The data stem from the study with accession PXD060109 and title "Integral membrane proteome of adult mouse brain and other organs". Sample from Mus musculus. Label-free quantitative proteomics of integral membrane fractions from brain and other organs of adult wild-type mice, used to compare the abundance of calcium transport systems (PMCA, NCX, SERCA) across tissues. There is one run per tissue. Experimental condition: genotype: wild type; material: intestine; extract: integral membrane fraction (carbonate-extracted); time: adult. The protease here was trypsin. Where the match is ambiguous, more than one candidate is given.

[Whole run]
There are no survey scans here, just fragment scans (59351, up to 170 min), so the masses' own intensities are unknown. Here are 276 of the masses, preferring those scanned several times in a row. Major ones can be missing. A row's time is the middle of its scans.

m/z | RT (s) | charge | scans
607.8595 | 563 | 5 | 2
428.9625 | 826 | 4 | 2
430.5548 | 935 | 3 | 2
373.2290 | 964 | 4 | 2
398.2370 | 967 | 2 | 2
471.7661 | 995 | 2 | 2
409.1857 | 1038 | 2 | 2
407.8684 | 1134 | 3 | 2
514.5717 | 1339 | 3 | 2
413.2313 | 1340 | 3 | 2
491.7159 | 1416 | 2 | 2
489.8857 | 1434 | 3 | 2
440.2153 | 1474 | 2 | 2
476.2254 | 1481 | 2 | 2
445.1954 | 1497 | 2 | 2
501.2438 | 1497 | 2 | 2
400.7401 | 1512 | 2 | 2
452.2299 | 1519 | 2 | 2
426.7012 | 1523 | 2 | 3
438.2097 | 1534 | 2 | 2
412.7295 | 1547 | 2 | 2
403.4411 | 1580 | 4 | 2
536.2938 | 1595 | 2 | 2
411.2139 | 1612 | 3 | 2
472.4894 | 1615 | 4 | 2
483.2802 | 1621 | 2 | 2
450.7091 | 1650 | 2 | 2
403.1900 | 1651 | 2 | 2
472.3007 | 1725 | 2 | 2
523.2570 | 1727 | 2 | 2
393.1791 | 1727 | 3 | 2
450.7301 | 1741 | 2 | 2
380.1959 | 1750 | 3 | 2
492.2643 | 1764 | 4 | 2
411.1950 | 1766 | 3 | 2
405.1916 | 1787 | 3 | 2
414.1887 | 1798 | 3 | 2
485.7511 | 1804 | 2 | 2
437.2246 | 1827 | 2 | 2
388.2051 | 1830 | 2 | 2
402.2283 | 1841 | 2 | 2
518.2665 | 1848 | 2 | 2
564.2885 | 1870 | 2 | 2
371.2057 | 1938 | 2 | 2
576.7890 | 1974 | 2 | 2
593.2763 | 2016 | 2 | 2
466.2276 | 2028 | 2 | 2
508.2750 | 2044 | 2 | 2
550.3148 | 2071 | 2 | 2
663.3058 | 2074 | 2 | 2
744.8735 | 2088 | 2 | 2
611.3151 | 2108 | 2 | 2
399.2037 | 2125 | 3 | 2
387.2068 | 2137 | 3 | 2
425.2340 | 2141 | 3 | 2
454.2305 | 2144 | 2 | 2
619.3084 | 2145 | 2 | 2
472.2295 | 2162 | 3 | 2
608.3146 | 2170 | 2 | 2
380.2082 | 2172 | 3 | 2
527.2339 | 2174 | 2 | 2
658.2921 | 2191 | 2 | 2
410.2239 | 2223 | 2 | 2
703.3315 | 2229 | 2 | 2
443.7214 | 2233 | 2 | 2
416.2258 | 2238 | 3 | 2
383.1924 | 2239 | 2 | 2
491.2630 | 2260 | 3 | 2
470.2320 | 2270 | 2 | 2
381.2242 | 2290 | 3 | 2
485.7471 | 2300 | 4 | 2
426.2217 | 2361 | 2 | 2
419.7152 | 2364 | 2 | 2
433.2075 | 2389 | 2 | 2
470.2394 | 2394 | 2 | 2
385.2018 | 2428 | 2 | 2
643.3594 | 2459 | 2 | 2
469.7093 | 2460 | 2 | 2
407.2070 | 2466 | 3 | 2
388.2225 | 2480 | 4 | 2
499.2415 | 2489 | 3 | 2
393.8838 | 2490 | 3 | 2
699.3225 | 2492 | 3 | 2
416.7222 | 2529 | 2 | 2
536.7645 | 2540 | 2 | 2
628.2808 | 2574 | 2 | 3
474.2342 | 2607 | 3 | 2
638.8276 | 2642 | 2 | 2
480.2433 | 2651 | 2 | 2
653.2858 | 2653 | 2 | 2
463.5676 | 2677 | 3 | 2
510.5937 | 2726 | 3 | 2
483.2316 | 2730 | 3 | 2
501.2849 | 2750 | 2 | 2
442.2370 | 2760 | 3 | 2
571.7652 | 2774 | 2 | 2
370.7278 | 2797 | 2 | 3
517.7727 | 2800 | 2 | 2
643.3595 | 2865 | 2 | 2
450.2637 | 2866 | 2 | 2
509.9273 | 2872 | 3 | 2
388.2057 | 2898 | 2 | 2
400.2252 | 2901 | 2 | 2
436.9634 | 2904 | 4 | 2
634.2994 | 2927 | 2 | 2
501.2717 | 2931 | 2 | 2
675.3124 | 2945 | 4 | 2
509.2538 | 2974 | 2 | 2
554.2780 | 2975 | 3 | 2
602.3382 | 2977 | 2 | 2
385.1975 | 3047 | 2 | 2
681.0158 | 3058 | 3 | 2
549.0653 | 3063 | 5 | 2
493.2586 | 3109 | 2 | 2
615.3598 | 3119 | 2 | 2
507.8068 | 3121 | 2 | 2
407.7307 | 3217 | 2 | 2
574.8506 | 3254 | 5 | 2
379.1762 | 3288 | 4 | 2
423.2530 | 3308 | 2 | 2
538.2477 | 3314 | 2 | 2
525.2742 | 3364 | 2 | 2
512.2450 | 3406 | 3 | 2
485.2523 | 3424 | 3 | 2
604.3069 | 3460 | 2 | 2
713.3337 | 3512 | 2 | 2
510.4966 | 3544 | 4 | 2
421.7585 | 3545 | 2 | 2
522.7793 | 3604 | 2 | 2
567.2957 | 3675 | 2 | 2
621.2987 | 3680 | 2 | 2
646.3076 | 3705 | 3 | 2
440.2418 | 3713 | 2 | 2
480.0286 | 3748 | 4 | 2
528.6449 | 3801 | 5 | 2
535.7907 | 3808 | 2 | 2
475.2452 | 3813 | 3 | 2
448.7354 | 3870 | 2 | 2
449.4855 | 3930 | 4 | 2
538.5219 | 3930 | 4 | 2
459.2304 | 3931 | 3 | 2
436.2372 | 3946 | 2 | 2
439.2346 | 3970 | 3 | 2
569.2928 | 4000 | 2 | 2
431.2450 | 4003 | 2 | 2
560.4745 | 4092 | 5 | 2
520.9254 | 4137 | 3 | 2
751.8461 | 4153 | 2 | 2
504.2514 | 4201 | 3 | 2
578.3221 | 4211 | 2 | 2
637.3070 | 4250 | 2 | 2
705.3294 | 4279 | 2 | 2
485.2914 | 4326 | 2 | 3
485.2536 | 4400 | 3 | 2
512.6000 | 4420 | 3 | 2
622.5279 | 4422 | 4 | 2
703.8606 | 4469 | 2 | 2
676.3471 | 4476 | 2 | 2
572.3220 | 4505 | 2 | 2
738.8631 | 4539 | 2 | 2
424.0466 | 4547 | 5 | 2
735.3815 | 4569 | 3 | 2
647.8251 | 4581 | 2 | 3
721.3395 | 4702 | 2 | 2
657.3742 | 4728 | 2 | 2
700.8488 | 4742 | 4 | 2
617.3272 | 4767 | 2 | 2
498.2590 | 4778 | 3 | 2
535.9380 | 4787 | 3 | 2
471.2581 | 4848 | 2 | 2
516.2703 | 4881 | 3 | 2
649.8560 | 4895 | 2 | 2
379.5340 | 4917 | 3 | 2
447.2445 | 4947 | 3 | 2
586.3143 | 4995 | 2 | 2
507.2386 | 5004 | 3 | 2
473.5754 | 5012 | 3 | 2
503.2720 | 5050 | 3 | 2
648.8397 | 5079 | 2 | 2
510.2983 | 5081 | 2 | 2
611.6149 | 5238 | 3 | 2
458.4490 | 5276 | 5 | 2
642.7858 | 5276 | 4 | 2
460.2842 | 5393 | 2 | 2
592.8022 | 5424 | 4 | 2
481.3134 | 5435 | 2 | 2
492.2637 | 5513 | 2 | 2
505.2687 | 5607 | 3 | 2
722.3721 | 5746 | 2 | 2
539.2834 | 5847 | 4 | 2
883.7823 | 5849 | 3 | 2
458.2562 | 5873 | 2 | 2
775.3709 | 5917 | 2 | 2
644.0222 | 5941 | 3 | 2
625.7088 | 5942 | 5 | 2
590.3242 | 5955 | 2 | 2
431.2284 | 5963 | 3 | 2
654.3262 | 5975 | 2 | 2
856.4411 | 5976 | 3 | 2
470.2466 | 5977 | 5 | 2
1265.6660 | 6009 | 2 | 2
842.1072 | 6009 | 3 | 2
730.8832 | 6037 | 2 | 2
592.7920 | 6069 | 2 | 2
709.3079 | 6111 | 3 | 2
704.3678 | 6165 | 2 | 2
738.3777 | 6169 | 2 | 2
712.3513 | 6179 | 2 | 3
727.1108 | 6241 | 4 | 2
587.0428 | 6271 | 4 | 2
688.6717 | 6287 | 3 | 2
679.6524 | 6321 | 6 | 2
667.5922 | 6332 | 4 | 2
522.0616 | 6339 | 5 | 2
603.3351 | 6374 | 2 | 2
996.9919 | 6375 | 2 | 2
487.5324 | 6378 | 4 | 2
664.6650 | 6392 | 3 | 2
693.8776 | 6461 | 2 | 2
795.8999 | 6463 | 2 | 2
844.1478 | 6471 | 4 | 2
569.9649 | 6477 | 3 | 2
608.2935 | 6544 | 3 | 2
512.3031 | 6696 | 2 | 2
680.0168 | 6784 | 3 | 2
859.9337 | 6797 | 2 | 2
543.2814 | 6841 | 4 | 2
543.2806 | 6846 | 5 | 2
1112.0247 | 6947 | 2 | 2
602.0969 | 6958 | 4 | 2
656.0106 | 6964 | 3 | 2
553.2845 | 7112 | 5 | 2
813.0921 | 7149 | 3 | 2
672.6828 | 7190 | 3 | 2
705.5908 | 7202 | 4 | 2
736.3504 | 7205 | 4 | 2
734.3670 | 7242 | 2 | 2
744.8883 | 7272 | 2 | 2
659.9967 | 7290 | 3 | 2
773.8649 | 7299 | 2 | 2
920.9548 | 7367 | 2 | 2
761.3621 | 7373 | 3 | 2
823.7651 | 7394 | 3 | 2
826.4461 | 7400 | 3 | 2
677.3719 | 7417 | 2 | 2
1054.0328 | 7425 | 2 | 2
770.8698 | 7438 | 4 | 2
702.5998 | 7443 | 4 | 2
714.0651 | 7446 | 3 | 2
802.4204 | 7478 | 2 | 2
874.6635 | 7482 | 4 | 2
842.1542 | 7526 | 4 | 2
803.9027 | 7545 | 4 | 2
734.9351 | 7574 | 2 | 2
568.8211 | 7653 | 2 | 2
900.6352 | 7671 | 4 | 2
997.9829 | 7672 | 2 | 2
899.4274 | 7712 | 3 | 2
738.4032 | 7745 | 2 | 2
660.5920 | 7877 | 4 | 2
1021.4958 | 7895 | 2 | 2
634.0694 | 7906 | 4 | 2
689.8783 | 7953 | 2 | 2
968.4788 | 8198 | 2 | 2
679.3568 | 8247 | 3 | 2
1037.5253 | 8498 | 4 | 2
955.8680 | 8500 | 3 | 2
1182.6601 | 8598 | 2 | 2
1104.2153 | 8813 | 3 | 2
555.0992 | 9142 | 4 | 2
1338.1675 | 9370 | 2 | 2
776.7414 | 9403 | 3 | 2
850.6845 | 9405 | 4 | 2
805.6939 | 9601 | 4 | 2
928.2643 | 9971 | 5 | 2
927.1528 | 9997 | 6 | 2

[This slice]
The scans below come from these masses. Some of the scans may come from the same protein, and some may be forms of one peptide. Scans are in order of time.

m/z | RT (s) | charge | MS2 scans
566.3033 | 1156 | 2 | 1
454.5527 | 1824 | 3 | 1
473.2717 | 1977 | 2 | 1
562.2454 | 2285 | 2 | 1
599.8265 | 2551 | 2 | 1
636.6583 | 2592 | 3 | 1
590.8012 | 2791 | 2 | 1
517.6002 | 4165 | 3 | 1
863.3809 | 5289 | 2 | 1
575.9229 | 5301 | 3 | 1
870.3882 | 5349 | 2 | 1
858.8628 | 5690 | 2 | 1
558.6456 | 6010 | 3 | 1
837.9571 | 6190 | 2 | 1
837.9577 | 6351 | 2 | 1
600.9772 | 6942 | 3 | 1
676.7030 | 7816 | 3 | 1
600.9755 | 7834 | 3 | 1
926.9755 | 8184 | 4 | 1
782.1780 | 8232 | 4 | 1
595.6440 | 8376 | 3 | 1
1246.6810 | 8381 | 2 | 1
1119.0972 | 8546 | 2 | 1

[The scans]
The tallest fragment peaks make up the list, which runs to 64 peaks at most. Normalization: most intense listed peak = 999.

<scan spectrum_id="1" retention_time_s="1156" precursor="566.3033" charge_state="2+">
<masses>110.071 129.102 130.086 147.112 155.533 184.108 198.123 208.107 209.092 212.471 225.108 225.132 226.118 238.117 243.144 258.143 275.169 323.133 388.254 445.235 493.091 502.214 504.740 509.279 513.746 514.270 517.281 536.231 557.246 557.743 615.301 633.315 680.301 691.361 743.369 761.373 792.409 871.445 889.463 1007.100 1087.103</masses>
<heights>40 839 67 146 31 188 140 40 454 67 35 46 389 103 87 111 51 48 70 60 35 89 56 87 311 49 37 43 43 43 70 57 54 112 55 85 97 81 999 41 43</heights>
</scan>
Peak annotations:
y1 +K	147.112
y2 +Q	275.169
y3 +L	388.254
y6 +SSE	691.361
y7 +T	792.409
y8 +P	889.463
y8(2+)	445.235
y9(2+) +K	509.279
b2 +NK	243.144
b6	615.301
y1-18	129.102
y1-17	130.086
y2-17	258.143
y8-18	871.445
b2-18	225.132
b2-17	226.118
internal-PTSSE	502.214
Plausible peptides:
  NKPTSSELQK, high, 99%

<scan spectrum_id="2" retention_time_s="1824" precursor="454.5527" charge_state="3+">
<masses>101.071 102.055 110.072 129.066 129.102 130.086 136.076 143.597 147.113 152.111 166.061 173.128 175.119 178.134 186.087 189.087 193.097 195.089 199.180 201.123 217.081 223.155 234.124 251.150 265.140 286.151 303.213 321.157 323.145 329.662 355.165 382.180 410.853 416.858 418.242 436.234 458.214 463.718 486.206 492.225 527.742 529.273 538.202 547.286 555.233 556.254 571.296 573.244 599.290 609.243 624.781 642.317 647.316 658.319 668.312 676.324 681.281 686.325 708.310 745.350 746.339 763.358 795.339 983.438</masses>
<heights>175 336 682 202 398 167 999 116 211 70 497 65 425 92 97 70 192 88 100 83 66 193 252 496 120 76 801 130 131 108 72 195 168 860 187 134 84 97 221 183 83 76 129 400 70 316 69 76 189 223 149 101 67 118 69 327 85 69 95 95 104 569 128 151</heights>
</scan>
Peak annotations:
y1 +R	175.119
y2 +K	303.213
y2(2+)	152.111
y3 +D	418.242
y4 +E	547.286
y5 +E	676.324
y6 +S	763.358
y6(2+)	382.180
y7(2+) +Y	463.718
y8 +G	983.438
y8(2+)	492.225
y9(2+) +A	527.742
y10(2+) +G	556.254
y11(2+) +H	624.781
y11(3+)	416.858
b2 +IH	251.150
b5 +GAG	436.234
b6 +Y	599.290
b7 +S	686.325
y2-17(2+)	143.597
y4-18	529.273
y4-18(2+)	265.140
y5-18	658.319
y5-18(2+)	329.662
y6-18	745.350
y6-17	746.339
b7-18	668.312
a2	223.155
a6	571.296
internal-GA-28	101.071
internal-GA	129.066
internal-GAG	186.087
internal-SE-28	189.087
internal-HG	195.089
internal-SE	217.081
internal-HGAG	323.145
immonium E	102.055
immonium H	110.072
immonium Y	136.076
Plausible peptides:
  IHGAGYSEEDKR, high, 99%

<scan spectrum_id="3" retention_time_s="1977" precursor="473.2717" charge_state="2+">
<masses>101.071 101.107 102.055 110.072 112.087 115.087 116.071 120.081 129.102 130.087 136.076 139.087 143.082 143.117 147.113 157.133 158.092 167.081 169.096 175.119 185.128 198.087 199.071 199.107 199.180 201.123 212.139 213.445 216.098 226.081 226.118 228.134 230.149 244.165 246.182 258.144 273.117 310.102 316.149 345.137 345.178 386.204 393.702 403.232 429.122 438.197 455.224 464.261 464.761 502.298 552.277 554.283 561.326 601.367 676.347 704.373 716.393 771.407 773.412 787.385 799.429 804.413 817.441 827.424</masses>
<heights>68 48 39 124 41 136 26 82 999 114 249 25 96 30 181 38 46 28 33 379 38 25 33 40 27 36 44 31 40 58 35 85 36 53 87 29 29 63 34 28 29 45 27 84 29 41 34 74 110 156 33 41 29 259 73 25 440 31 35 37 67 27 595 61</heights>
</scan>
Peak annotations:
y1 +R	175.119
y3 +ID	403.232
y4 +V	502.298
y5 +V	601.367
y6 +D	716.393
y7 +T	817.441
b2 +KT	230.149
b3 +D	345.178
y1-17	158.092
y2-17	273.117
y3-17	386.204
y7-18	799.429
b2-18	212.139
a1	101.107
p-17(2+)	464.761
internal-TDV	316.149
immonium R-17	112.087
Plausible peptides:
  KTDVVIDR, high, 99%

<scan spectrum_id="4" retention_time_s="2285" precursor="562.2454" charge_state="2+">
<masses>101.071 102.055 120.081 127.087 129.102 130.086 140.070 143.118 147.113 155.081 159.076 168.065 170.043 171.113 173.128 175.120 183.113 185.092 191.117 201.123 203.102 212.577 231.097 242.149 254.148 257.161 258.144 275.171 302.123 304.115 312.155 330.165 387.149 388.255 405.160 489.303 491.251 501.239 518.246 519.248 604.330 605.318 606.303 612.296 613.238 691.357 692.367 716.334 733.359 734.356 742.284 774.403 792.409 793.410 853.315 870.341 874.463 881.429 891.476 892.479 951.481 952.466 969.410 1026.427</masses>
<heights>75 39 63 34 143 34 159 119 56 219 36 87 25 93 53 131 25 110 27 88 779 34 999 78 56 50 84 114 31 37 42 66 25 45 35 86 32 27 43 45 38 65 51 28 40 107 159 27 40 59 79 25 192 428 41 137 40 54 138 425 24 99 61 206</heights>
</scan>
Peak annotations:
y1 +R	175.120
y4 +C[Carbamidomethyl]YD	613.238
y5 +E	742.284
y6 +Q	870.341
y7 +V	969.410
y8 +G	1026.427
b2 +PG	155.081
b3 +V	254.148
y6-17	853.315
a2	127.087
immonium Q	101.071
immonium E	102.055
Plausible peptides:
  PGVQEC[Carbamidomethyl]YDR, fairly high, 90%

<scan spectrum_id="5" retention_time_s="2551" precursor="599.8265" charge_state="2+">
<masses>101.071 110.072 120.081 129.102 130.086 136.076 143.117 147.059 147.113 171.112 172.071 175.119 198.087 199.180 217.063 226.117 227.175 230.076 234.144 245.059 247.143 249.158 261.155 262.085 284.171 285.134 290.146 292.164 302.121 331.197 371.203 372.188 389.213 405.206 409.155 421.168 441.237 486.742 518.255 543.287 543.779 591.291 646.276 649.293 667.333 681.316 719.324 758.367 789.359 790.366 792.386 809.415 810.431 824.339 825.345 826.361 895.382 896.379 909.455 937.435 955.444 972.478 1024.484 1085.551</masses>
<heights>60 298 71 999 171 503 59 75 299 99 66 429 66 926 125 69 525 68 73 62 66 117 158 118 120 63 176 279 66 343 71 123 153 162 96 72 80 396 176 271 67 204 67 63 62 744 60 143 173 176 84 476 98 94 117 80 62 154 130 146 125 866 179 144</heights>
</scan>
Peak annotations:
y1 +K	147.113
y2 +N	261.155
y3 +Q	389.213
y4 +E	518.255
y5 +Y	681.316
y6 +K	809.415
y6(2+)	405.206
y7 +Y	972.478
y7(2+)	486.742
y8 +L	1085.551
y8(2+)	543.287
b2 +IL	227.175
b6	810.431
y1-18	129.102
y1-17	130.086
y3-18	371.203
y3-17	372.188
y6-17	792.386
y7-17	955.444
a2	199.180
internal-YK	292.164
internal-YEQ	421.168
immonium Q	101.071
immonium Y	136.076
Plausible peptides:
  ILYKYEQNK, high, 99%
Further peaks fit a co-eluting peptide: HFRPELEDR, charge 2, m/z 599.80; its peaks: y1 175.119, b2 285.134, y2 290.146, b3 441.237, b5 667.333, y6 758.367, b7 909.455, b8 1024.484

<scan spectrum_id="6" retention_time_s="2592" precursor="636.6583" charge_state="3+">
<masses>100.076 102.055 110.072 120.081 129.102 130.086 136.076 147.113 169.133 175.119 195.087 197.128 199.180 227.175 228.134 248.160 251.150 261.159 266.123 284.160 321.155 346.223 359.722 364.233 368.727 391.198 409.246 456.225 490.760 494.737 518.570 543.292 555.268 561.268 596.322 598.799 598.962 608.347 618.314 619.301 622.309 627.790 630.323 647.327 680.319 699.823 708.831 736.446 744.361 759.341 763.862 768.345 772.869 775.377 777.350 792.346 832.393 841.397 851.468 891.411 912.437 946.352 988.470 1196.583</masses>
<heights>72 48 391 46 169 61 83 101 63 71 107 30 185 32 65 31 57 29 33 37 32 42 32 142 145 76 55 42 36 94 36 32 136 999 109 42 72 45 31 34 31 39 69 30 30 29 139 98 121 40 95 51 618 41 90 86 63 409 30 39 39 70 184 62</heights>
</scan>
Peak annotations:
y1 +K	147.113
y2 +T	248.160
y5 +RGF	608.347
y6 +K	736.446
y6(2+)	368.727
y7 +D	851.468
y8(2+) +E	490.760
y10 +SE	1196.583
y10(2+)	598.799
y11(2+) +Y	680.319
y12(2+) +G	708.831
y13(2+) +A	744.361
y14(2+) +G	772.869
y15(2+) +H	841.397
y15(3+)	561.268
y16(3+) +I	598.962
b2 +II	227.175
b3 +H	364.233
y1-18	129.102
y1-17	130.086
y6-18(2+)	359.722
y12-18(2+)	699.823
y14-18(2+)	763.862
y15-18(2+)	832.393
b3-18	346.223
b8-18(2+)	391.198
a2	199.180
internal-HG	195.087
internal-IH	251.150
internal-HGA	266.123
immonium E	102.055
immonium H	110.072
immonium F	120.081
immonium Y	136.076
Plausible peptides:
  IIHGAGYSEEDKRGFTK, high, 99%

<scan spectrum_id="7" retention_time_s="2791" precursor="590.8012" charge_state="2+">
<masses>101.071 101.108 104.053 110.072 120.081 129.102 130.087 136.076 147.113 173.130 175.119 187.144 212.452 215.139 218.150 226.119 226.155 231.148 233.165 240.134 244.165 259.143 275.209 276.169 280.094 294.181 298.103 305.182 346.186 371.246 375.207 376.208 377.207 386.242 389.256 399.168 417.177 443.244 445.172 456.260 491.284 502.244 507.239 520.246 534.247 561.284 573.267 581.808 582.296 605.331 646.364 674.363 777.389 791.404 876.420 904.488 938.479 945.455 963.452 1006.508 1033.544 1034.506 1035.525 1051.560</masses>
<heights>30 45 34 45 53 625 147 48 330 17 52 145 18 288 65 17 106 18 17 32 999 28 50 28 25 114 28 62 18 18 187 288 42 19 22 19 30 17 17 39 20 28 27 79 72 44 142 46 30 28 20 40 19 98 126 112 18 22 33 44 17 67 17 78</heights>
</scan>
Peak annotations:
y1 +K	147.113
y2 +A	218.150
y3 +S	305.182
y5 +SD	507.239
b5	674.363
b7 +SD	876.420
b8 +S	963.452
y1-18	129.102
y1-17	130.087
a5	646.364
immonium Q	101.071
immonium K	101.108
immonium F	120.081
Plausible peptides:
  REFQLSDSAK, high, 99%
Further peaks fit a co-eluting peptide: KFIWNSEKK, charge 2, m/z 590.33; its peaks: y2 275.209, b2 276.169, b3 389.256, y4 491.284, y6 791.404, y7 904.488, b8 1033.544, y8 1051.560

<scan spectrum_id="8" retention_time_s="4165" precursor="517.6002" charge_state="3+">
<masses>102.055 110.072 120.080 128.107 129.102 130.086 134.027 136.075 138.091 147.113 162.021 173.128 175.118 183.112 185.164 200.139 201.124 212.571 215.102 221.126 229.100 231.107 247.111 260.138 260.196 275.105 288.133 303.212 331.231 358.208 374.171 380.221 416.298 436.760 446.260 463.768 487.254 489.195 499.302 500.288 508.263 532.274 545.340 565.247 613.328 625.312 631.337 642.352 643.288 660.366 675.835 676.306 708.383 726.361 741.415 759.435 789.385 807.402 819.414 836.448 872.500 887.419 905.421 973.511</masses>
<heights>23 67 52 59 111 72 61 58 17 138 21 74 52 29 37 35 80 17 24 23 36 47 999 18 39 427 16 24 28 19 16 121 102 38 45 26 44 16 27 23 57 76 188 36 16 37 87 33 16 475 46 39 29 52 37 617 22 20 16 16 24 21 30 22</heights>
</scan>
Peak annotations:
y1 +K	147.113
y2 +I	260.196
y3 +A	331.231
y4 +N[Deamidated]	446.260
y6 +YV	708.383
y7 +Q	836.448
y8 +H	973.511
y8(2+)	487.254
y10(2+) +FE	625.312
y11(2+) +T	675.835
y12(2+) +T	726.361
b2 +VT	201.124
y1-18	129.102
y1-17	130.086
y7-17	819.414
b2-18	183.112
a2	173.128
immonium E	102.055
immonium H	110.072
immonium F	120.080
immonium Y	136.075
Plausible peptides:
  VTTFEHQYVN[Deamidated]AIK, high, 99%

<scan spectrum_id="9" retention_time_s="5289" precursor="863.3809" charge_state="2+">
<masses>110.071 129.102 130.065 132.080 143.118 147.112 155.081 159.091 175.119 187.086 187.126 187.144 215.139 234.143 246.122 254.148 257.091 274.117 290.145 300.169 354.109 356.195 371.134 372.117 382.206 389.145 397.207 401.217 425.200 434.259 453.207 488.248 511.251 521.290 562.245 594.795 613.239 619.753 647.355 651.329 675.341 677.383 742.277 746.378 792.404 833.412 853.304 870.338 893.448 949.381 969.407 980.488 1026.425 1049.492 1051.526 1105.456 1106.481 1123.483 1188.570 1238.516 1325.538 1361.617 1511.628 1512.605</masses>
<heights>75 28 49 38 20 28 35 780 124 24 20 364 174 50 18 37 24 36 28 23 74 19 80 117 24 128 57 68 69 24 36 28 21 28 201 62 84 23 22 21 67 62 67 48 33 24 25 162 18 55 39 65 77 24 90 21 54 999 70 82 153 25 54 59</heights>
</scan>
Against scan 4, the neutral mass is about 602.27 Da heavier. The peaks in common include scan 4's y1, y4, y5, y6, y7 and y8.
Peak annotations:
y1 +R	175.119
y2 +D	290.145
y3 +Y	453.207
y4 +C[Carbamidomethyl]	613.239
y5 +E	742.277
y6 +Q	870.338
y7 +V	969.407
y8 +G	1026.425
y9 +P	1123.483
y9(2+)	562.245
y10 +D	1238.516
y10(2+)	619.753
y11 +S	1325.538
y12 +W	1511.628
b2 +TL	215.139
b3 +W	401.217
b4 +S	488.248
y6-17	853.304
y9-18	1105.456
a2	187.144
internal-PG	155.081
internal-WS-28	246.122
internal-PGV	254.148
internal-WS	274.117
internal-LW	300.169
internal-WSD-18	371.134
internal-PGVQ	382.206
internal-WSD	389.145
internal-PGVQE	511.251
immonium W	159.091
Plausible peptides:
  TLWSDPGVQEC[Carbamidomethyl]YDR, high, 99%

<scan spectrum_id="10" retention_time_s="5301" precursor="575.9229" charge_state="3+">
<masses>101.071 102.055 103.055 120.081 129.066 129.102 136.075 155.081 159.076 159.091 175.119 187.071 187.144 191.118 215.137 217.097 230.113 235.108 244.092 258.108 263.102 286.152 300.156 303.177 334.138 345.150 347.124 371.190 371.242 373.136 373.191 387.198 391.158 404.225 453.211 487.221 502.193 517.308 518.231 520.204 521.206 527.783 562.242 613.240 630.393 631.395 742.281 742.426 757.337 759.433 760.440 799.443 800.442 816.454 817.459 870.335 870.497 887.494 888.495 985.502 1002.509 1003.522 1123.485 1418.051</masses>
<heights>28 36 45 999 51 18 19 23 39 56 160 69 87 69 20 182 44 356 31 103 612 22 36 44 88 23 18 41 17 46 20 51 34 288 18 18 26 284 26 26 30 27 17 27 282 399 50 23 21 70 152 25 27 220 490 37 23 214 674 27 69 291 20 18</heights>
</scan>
The same neutral mass as scan 9, in a different charge state and at about the same time. Shared peaks include scan 9's b2, y1, y3, y4, y5, y6, y9 and y9(2+).
Peak annotations:
y1 +R	175.119
y3 +YD	453.211
y4 +C[Carbamidomethyl]	613.240
y5 +E	742.281
y6 +Q	870.335
y9 +PGV	1123.485
y9(2+)	562.242
b2 +TL	215.137
b7	757.337
a2	187.144
immonium Q	101.071
immonium E	102.055
immonium Y	136.075
immonium W	159.091
Plausible peptides:
  TLWSDPGVQEC[Carbamidomethyl]YDR, fairly high, 90%
Further peaks fit a co-eluting peptide: FDAGELITQR, charge 2, m/z 575.30; its peaks: b2 263.102, y2 303.177, b3 334.138, b4 391.158, y3 404.225, y4 517.308, b5 520.204, y5 630.393, y6 759.433, y7 816.454, y8 887.494

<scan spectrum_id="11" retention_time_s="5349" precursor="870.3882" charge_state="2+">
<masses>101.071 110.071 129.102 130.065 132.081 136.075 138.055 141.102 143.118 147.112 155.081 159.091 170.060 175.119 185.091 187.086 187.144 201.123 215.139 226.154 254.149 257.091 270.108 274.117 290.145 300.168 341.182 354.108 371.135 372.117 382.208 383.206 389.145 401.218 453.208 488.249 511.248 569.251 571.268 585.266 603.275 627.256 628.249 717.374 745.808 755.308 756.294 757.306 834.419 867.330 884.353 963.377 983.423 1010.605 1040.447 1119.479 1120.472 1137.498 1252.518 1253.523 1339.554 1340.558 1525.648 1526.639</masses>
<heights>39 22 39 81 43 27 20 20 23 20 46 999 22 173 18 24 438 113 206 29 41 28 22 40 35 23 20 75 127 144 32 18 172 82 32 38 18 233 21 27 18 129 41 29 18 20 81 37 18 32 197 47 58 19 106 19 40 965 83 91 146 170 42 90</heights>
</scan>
Against scan 9, the neutral mass is about 14.01 Da heavier. Recurring here: that scan's b2, b3, b4, y1, y2 and y3. Moved by the same mass: scan 9's y4 to 627.256, y5 to 756.294, y6 to 884.353, y7 to 983.423, y8 to 1040.447.
Peak annotations:
y1 +R	175.119
y2 +D	290.145
y3 +Y	453.208
y4 +C[Propionamide]	627.256
y5 +E	756.294
y6 +Q	884.353
y7 +V	983.423
y8 +G	1040.447
y9 +P	1137.498
y9(2+)	569.251
y10 +D	1252.518
y11 +S	1339.554
y12 +W	1525.648
b2 +TL	215.139
b3 +W	401.218
b4 +S	488.249
b5 +D	603.275
y6-17	867.330
y9-18	1119.479
y9-17	1120.472
b3-18	383.206
b5-18	585.266
a2	187.144
internal-PG	155.081
internal-PGV	254.149
internal-DPG	270.108
internal-WS	274.117
internal-LW	300.168
internal-WSD-18	371.135
internal-PGVQ	382.208
internal-WSD	389.145
internal-PGVQE	511.248
immonium Q	101.071
immonium Y	136.075
immonium W	159.091
y10 isotope	1253.523
y11 isotope	1340.558
Plausible peptides:
  TLWSDPGVQEC[Propionamide]YDR, fairly high, 90%

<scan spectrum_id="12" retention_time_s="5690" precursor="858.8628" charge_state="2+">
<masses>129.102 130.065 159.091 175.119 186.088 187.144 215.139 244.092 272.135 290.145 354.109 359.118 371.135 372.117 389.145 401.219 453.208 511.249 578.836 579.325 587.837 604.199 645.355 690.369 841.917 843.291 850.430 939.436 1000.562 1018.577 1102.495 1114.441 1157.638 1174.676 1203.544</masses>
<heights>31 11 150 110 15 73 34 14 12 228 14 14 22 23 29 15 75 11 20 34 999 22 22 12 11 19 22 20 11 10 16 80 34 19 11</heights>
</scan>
Relative to scan 10, the neutral mass is about 9.04 Da lighter. The peaks in common include that scan's b2, y1 and y3. Shifted by that mass: that scan's y4 to 604.199, y9 to 1114.441.
Peak annotations:
y1 +R	175.119
y2 +D	290.145
y3 +Y	453.208
y4 +C[Trioxidation]	604.199
y9	1114.441
b2 +TL	215.139
b3 +W	401.219
y2-18	272.135
y6-18	843.291
a2	187.144
internal-WSD-18	371.135
internal-WSD	389.145
internal-PGVQE	511.249
immonium W	159.091
Plausible peptides:
  TLWSDPGVQEC[Trioxidation]YDR, fairly high, 90%

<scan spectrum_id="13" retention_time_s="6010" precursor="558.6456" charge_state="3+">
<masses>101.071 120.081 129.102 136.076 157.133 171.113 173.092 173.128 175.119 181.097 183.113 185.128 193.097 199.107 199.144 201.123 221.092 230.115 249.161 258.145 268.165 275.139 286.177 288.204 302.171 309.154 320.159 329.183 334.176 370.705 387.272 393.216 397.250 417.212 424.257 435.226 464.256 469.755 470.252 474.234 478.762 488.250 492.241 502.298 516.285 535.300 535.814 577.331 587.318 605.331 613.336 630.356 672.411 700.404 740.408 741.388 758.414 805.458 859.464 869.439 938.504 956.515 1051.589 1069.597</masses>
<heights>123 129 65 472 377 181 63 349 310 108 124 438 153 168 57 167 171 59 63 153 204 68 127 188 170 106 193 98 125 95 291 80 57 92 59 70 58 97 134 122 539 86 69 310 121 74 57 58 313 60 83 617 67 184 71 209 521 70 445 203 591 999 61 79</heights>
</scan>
Peak annotations:
y1 +R	175.119
y2 +L	288.204
y3 +V	387.272
y4 +D	502.298
y5 +Q	630.356
y6 +Q	758.414
y7 +T	859.464
y8 +P	956.515
y8(2+)	478.762
y9 +L	1069.597
y9(2+)	535.300
b2 +IA	185.128
b3 +T	286.177
b6 +VGY	605.331
y5-17	613.336
y6-18	740.408
y6-17	741.388
y6-18(2+)	370.705
y8-18	938.504
y8-18(2+)	469.755
y8-17(2+)	470.252
y9-18	1051.589
b3-18	268.165
b5-18	424.257
b6-18	587.318
b7-18	700.404
a2	157.133
a6	577.331
internal-PT-28	171.113
internal-AT	173.092
internal-TV-28	173.128
internal-PT-18	181.097
internal-TV-18	183.113
internal-GY-28	193.097
internal-PT	199.107
internal-TV	201.123
internal-GY	221.092
internal-TQ	230.115
internal-TVG	258.145
internal-VGY	320.159
internal-ATVG	329.183
internal-GYL	334.176
immonium Q	101.071
immonium Y	136.076
Plausible peptides:
  IATVGYLPTQQDVLR, high, 99%

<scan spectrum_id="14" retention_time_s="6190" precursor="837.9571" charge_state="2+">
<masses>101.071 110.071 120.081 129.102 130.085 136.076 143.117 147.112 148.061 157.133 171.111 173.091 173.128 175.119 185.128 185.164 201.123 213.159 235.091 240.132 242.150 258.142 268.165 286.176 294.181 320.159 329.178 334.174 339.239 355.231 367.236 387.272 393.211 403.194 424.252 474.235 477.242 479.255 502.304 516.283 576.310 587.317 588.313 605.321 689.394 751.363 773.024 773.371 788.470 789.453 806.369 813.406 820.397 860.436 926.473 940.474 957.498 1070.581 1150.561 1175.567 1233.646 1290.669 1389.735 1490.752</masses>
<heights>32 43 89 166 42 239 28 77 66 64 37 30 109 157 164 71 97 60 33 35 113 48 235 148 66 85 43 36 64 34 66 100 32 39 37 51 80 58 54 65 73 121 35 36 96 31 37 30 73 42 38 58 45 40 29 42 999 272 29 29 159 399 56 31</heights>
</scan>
Relative to scan 13, this peptide measures about 0.98 Da heavier. Shared peaks include that scan's b2, b3, y1 and y3. Moved by the same mass, divided by the ion's charge: scan 13's y8 to 957.498, y8(2+) to 479.255, y9 to 1070.581.
Peak annotations:
y1 +R	175.119
y3 +VL	387.272
y8	957.498
y8(2+)	479.255
y9 +L	1070.581
y10 +Y	1233.646
y11 +G	1290.669
y12 +V	1389.735
b2 +IA	185.128
b3 +T	286.176
y8-17	940.474
b3-18	268.165
b4-18	367.236
b5-18	424.252
b6-18	587.317
a2	157.133
internal-AT	173.091
internal-TV-28	173.128
internal-VL-28	185.164
internal-TV	201.123
internal-VL	213.159
internal-TVG-18	240.132
internal-TVG	258.142
internal-VGY	320.159
internal-GYL	334.174
immonium Q	101.071
immonium Y	136.076
Plausible peptides:
  IATVGYLPTQQ[Deamidated]DVLR, low, 55%
  IATVGYLPTQ[Deamidated]QDVLR, low, 40%
Same sequence; the site is what is uncertain.

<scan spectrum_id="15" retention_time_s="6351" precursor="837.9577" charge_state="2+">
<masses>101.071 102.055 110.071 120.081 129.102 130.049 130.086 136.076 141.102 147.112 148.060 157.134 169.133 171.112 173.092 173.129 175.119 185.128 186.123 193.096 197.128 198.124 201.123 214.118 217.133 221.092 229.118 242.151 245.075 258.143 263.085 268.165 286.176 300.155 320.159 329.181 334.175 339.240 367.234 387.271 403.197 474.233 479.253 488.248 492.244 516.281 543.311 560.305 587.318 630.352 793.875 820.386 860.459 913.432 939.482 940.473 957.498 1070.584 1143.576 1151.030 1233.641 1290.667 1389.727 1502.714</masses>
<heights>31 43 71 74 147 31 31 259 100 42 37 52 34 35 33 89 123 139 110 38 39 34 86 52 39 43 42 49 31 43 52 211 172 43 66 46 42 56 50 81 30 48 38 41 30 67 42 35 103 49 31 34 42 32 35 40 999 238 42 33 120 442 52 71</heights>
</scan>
Relative to scan 13, the neutral mass is about 0.99 Da heavier. The peaks in common include that scan's b2, b3, y1, y3 and y5. Moved by the same mass, divided by the ion's charge: that scan's y8 to 957.498, y8(2+) to 479.253, y9 to 1070.584.
Peak annotations:
y1 +R	175.119
y3 +VL	387.271
y5 +QD	630.352
y8 +PTQ[Deamidated]	957.498
y8(2+)	479.253
y9 +L	1070.584
y10 +Y	1233.641
y11 +G	1290.667
y12 +V	1389.727
b2 +IA	185.128
b3 +T	286.176
y8-18	939.482
y8-17	940.473
b3-18	268.165
b4-18	367.234
b6-18	587.318
a2	157.134
internal-AT	173.092
internal-TV-28	173.129
internal-GY-28	193.096
internal-TV	201.123
internal-GY	221.092
internal-TVG	258.143
internal-VGY	320.159
internal-ATVG	329.181
internal-GYL	334.175
immonium Q	101.071
immonium Y	136.076
Plausible peptides:
  IATVGYLPTQ[Deamidated]QDVLR, fairly high, 90%
  IATVGYLPTQQ[Deamidated]DVLR, very low, 5%
Same sequence; the site is what is uncertain.

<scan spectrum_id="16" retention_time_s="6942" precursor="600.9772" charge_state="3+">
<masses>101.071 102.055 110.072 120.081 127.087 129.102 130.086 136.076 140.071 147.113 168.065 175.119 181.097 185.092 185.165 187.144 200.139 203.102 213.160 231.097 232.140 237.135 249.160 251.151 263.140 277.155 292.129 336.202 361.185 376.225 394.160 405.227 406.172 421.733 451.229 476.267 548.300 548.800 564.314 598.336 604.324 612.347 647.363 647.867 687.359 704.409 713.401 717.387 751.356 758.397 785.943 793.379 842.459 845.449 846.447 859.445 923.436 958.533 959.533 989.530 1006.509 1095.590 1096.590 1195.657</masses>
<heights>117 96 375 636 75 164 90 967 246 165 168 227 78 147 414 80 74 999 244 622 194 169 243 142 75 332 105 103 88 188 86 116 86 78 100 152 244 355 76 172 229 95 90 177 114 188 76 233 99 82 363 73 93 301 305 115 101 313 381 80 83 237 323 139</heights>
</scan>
Peak annotations:
y1 +R	175.119
y3 +MV	405.227
y4 +A	476.267
y5 +Q	604.324
y6 +M[Oxidation]	751.356
y8 +TA	923.436
b2 +LV	213.160
b3 +Y	376.225
y6-64	687.359
y7-64	758.397
y8-64	859.445
y9-64	1006.509
b6-18	713.401
a2	185.165
internal-YQN	406.172
immonium Q	101.071
immonium F	120.081
immonium Y	136.076
Plausible peptides:
  LVYQNIFTAM[Oxidation]QAMVR, high, 99%
Further peaks fit a co-eluting peptide: TEYLVVHLQGSLVEGR, charge 3, m/z 600.66; its peaks: b2 231.097, y2 232.140, y3 361.185, b3 394.160, y7 717.387, y8 845.449, y9 958.533, y10 1095.590

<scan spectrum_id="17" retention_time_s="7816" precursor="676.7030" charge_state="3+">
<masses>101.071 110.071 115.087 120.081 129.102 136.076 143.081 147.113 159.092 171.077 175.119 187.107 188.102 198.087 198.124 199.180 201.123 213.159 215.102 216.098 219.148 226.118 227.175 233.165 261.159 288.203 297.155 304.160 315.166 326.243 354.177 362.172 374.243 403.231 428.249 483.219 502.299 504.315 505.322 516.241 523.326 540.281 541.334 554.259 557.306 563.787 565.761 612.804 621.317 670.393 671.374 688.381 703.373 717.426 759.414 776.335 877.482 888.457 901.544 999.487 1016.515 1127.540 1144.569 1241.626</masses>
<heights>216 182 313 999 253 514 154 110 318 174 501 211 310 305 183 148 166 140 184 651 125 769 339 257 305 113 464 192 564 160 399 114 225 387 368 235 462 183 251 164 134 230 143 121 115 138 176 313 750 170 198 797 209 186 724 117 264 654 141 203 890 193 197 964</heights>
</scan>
Peak annotations:
y1 +R	175.119
y2 +E	304.160
y3 +V	403.231
y4 +V	502.299
y5 +W	688.381
y6 +A	759.414
y7 +E	888.457
y8 +Q	1016.515
y9 +Q	1144.569
y10 +P	1241.626
y10(2+)	621.317
b2 +NT	216.098
b3 +V	315.166
b4 +I	428.249
b5 +L	541.334
y8-17	999.487
y9-17	1127.540
y9-18(2+)	563.787
y10-17(2+)	612.804
b2-18	198.087
b3-18	297.155
b5-18	523.326
b6-18	670.393
b6-17	671.374
a2	188.102
internal-PQ-28	198.124
internal-IL-28	199.180
internal-TV	201.123
internal-VI	213.159
internal-PQ	226.118
internal-IL	227.175
internal-LF-28	233.165
internal-LF	261.159
internal-VIL	326.243
internal-PQQ	354.177
internal-ILF	374.243
internal-PQQE	483.219
internal-PQQEA	554.259
immonium Q	101.071
immonium F	120.081
immonium W	159.092
Plausible peptides:
  NTVILFVPQQEAWVVER, high, 99%

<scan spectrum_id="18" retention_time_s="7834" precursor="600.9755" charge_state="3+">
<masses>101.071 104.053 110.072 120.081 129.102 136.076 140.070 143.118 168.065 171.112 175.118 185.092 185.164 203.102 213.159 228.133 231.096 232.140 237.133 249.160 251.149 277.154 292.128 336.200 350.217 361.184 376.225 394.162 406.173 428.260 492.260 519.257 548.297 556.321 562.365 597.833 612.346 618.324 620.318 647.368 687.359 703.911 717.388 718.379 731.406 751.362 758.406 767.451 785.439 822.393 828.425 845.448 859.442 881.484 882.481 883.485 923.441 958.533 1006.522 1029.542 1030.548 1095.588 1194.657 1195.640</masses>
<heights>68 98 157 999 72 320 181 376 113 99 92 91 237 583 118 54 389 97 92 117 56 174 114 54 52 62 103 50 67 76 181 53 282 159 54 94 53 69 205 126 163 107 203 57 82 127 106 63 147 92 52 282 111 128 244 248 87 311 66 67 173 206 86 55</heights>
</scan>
The same precursor as scan 16, but 15 min later. A modification may sit on another residue here, which would move the fragments between the two sites. The peaks in common include that scan's b2, b3, y1, y6 and y8.
Peak annotations:
y1 +R	175.118
y4 +AM[Oxidation]V	492.260
y5 +Q	620.318
y6 +M	751.362
y7 +A	822.393
y8 +T	923.441
b2 +LV	213.159
b3 +Y	376.225
b5 +QN	618.324
b6 +I	731.406
y4-64	428.260
y5-64	556.321
y6-64	687.359
y8-64	859.442
a2	185.164
internal-YQN	406.173
internal-YQNI	519.257
immonium Q	101.071
immonium M	104.053
immonium F	120.081
immonium Y	136.076
Plausible peptides:
  LVYQNIFTAMQAM[Oxidation]VR, high, 99%
Further peaks fit a co-eluting peptide: TEYLVVHLQGSLVEGR, charge 3, m/z 600.66; its peaks: b2 231.096, y2 232.140, y3 361.184, b3 394.162, y7 717.388, y8 845.448, y9 958.533, y10 1095.588, y11 1194.657

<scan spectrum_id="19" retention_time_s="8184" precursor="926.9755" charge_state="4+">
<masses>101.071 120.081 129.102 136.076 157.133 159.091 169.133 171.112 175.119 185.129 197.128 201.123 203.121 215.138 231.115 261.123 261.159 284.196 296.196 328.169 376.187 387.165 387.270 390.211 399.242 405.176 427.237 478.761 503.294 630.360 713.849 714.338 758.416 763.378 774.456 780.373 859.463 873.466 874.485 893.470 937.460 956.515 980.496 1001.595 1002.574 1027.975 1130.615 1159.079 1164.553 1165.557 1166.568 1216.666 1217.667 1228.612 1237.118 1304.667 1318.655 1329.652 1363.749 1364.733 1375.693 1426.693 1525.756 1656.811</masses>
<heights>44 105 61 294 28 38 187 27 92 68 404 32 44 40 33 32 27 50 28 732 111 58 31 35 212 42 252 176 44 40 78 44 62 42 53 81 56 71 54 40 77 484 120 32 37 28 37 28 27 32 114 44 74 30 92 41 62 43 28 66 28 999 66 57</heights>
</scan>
Relative to scan 13, this peptide measures about 2030.96 Da heavier. Recurring here: that scan's y1, y3, y5, y6, y7, y8 and y8(2+).
Peak annotations:
y1 +R	175.119
y3 +VL	387.270
y5 +QD	630.360
y6 +Q	758.416
y7 +T	859.463
y8 +P	956.515
y8(2+)	478.761
y20(2+)	1130.615
b3 +EFQ	405.176
b20(2+)	1159.079
b22(2+) +VG	1237.118
b23(2+) +Y	1318.655
b3-18	387.165
b12-18(2+)	714.338
b22-17(2+)	1228.612
immonium Q	101.071
immonium F	120.081
immonium Y	136.076
Plausible peptides:
  EFQLSDSAKYYLTDVDRIATVGYLPTQQDVLR, fairly high, 90%

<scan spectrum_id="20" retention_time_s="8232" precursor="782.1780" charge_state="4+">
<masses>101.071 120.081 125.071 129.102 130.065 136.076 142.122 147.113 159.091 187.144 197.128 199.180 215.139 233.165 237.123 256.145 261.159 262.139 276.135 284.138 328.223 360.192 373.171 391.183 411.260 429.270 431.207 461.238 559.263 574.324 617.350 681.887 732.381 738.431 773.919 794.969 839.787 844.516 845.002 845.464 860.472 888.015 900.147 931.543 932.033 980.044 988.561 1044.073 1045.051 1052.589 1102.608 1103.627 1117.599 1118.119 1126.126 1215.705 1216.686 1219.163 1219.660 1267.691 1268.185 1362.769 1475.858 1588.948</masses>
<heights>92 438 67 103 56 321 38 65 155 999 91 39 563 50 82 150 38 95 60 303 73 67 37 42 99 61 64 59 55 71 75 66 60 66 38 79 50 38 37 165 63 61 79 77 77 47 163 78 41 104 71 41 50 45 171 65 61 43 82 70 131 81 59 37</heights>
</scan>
Peak annotations:
y1 +K	147.113
y2 +D	262.139
y3 +E	391.183
y5 +LL	617.350
y6 +D	732.381
y7 +K	860.472
y8 +K	988.561
y9 +N	1102.608
y10 +L	1215.705
y11 +F	1362.769
y11(2+)	681.887
y12 +L	1475.858
y12(2+)	738.431
y13 +I	1588.948
y13(2+)	794.969
y14(2+) +V	844.516
y15(2+) +S	888.015
y16(2+) +S	931.543
y18(2+) +QN	1052.589
y19(2+) +F	1126.126
y20(2+) +W	1219.163
y21(2+) +P	1267.691
y21(3+)	845.464
b2 +TI	215.139
b3 +I	328.223
b4 +T	429.270
y1-18	129.102
y3-18	373.171
y17-17(2+)	980.044
y18-17(2+)	1044.073
y19-17(2+)	1117.599
b2-18	197.128
b4-18	411.260
b5-18	574.324
a2	187.144
internal-LF-28	233.165
internal-PW-28	256.145
internal-LF	261.159
internal-FQ	276.135
internal-PW	284.138
internal-PWF	431.207
immonium Q	101.071
immonium F	120.081
immonium Y	136.076
immonium W	159.091
y20(2+) isotope	1219.660
y21(2+) isotope	1268.185
Plausible peptides:
  TIITYPWFQNSSVILFLNKKDLLEDK, high, 99%

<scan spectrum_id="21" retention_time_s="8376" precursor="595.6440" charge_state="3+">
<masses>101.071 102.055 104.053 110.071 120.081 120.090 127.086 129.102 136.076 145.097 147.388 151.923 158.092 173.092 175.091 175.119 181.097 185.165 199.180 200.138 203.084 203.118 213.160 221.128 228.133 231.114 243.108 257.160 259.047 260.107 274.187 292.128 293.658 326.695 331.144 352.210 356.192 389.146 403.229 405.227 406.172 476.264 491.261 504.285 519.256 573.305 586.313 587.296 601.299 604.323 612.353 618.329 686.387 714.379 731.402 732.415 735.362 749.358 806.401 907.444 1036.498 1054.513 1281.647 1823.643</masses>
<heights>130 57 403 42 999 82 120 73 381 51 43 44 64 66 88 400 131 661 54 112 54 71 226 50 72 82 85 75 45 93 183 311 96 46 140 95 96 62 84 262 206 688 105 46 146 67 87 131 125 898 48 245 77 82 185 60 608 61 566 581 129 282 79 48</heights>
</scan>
Compared with scan 18, the neutral mass is about 15.99 Da lighter. Shared peaks include that scan's b2, b5, b6 and y1. Moved by the same mass: that scan's y4 to 476.264, y5 to 604.323, y6 to 735.362, y7 to 806.401, y8 to 907.444.
Peak annotations:
y1 +R	175.119
y2 +V	274.187
y3 +M	405.227
y3(2+)	203.118
y4 +A	476.264
y5 +Q	604.323
y6 +M	735.362
y7 +A	806.401
y8 +T	907.444
y9 +F	1054.513
y11 +NI	1281.647
b2 +LV	213.160
b4 +YQ	504.285
b5 +N	618.329
b6 +I	731.402
y1-17	158.092
y2-17	257.160
y5-17	587.296
y9-18	1036.498
y9-17(2+)	519.256
b5-17	601.299
b6-17	714.379
a2	185.165
internal-TA-28	145.097
internal-TA	173.092
internal-AM-28	175.091
internal-NI-28	200.138
internal-AM	203.084
internal-NI	228.133
internal-MV	231.114
internal-QN	243.108
internal-MQ	260.107
internal-YQ	292.128
internal-AMQ	331.144
internal-QNI	356.192
internal-YQN	406.172
immonium Q	101.071
immonium M	104.053
immonium F	120.081
immonium Y	136.076
Plausible peptides:
  LVYQNIFTAMQAMVR, high, 99%

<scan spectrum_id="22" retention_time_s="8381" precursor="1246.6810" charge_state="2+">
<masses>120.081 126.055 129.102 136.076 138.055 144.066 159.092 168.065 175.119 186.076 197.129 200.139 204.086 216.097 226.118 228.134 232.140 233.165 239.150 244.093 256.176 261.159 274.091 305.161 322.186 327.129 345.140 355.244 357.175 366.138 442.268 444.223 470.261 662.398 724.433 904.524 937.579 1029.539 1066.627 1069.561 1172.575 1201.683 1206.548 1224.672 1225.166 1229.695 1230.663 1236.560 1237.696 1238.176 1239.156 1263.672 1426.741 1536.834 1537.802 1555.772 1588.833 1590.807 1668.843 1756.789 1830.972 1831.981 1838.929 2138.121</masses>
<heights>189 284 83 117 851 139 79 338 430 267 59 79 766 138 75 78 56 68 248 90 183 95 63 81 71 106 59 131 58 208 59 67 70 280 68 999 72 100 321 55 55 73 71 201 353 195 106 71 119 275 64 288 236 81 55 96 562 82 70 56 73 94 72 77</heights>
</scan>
Peak annotations:
y1 +R	175.119
y2 +F	322.186
y5 +NII	662.398
y7 +LE	904.524
y10 +PFD	1263.672
y11 +Y	1426.741
y12 +E	1555.772
y13 +I	1668.843
y18	2138.121
y18(2+)	1069.561
b2 +VR	256.176
b3 +V	355.244
b9	937.579
b10 +E	1066.627
b11 +Y	1229.695
b14 +PFD	1588.833
b16 +LE	1830.972
b18(2+) +NI	1029.539
y2-17	305.161
b2-17	239.150
p-18(2+)	1237.696
p-17(2+)	1238.176
internal-VP	197.129
internal-NI-28	200.139
internal-EN-28	216.097
internal-NI	228.134
internal-IF-28	233.165
internal-EN	244.093
internal-IF	261.159
internal-LEN	357.175
internal-LENI	470.261
immonium F	120.081
immonium Y	136.076
b16 isotope	1831.981
Plausible peptides:
  VRVPTTGIIEYPFDLENIIFR, high, 99%

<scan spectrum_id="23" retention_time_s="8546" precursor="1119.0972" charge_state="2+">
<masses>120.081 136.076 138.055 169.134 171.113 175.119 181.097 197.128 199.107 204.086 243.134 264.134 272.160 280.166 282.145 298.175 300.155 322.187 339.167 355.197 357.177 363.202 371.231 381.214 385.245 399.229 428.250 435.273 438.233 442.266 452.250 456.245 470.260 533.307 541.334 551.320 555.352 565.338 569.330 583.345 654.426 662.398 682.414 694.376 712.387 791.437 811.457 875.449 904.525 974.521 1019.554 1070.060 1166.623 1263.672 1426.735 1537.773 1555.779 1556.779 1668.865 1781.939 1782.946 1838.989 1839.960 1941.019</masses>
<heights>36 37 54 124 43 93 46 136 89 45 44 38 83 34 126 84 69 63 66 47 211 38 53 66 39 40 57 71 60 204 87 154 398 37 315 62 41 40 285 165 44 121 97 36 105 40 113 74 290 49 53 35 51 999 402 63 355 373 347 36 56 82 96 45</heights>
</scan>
Relative to scan 22, the neutral mass is about 255.17 Da lighter. The peaks in common include that scan's y1, y2, y5, y7, y10, y11, y12 and y13. Moved by the same mass: scan 22's b9 to 682.414 (b7 here), b10 to 811.457 (b8 here), b11 to 974.521 (b9 here).
Peak annotations:
y1 +R	175.119
y2 +F	322.187
y3 +I	435.273
y5 +NI	662.398
y6 +E	791.437
y7 +L	904.525
y8 +D	1019.554
y9 +F	1166.623
y10 +P	1263.672
y11 +Y	1426.735
y12 +E	1555.779
y13 +I	1668.865
y14 +I	1781.939
b2 +VP	197.128
b3 +T	298.175
b4 +T	399.229
b5 +G	456.245
b6 +I	569.330
b7 +I	682.414
b8 +E	811.457
b9 +Y	974.521
y12-18	1537.773
b3-18	280.166
b4-18	381.214
b5-18	438.233
b6-18	551.320
a2	169.134
a4	371.231
a5	428.250
a6	541.334
internal-GI	171.113
internal-PT-18	181.097
internal-PT	199.107
internal-IE	243.134
internal-TGI	272.160
internal-PTT-18	282.145
internal-PTT	300.155
internal-LEN-18	339.167
internal-LEN	357.177
internal-TGII	385.245
internal-LENI	470.260
internal-PTTGII	583.345
immonium F	120.081
immonium Y	136.076
y12 isotope	1556.779
y14 isotope	1782.946
Plausible peptides:
  VPTTGIIEYPFDLENIIFR, high, 99%

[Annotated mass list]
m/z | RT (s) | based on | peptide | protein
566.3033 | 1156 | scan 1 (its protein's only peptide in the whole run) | NKPTSSELQK | Pam (rests on one peptide)
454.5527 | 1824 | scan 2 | IHGAGYSEEDKR | Gna11
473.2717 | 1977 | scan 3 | KTDVVIDR | Nmes1
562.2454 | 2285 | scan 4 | PGVQEC[Carbamidomethyl]YDR | Gna11
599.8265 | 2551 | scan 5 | ILYKYEQNK | Gna11
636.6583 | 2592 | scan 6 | IIHGAGYSEEDKRGFTK | Gna11
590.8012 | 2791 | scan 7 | REFQLSDSAK | Gna11
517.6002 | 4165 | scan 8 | VTTFEHQYVN[Deamidated]AIK | Gna11
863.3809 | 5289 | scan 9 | TLWSDPGVQEC[Carbamidomethyl]YDR | Gna11
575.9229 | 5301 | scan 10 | TLWSDPGVQEC[Carbamidomethyl]YDR | Gna11
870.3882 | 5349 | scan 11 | TLWSDPGVQEC[Propionamide]YDR | Gna11
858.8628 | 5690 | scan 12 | TLWSDPGVQEC[Trioxidation]YDR | Gna11
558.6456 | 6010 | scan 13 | IATVGYLPTQQDVLR | Gna11
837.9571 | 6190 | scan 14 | IATVGYLPTQQ[Deamidated]DVLR (site uncertain) | Gna11
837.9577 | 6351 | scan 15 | IATVGYLPTQ[Deamidated]QDVLR (site uncertain) | Gna11
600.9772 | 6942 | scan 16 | LVYQNIFTAM[Oxidation]QAMVR | Gna11
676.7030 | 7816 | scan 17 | NTVILFVPQQEAWVVER | Stoml2
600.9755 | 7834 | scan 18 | LVYQNIFTAMQAM[Oxidation]VR | Gna11
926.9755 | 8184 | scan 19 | EFQLSDSAKYYLTDVDRIATVGYLPTQQDVLR | Gna11
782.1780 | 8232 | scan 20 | TIITYPWFQNSSVILFLNKKDLLEDK | Gna11
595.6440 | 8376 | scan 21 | LVYQNIFTAMQAMVR | Gna11
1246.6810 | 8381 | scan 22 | VRVPTTGIIEYPFDLENIIFR | Gna11 (or a close relative)
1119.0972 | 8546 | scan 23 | VPTTGIIEYPFDLENIIFR | Gna11 (or a close relative)

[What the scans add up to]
- Scans 2, 4, 5, 6, 7, 8, 9, 10, 11, 12, 13, 14, 15, 16, 18, 19, 20, 21, 22 and 23: 13 peptides of Guanine nucleotide-binding protein subunit alpha-11 (Gna11, P21278). These scans cover residues 61-92, 99-107, 121-147, 149-202 and 257-282 of its 359 residues. 2 of the peptides could also come from a close relative.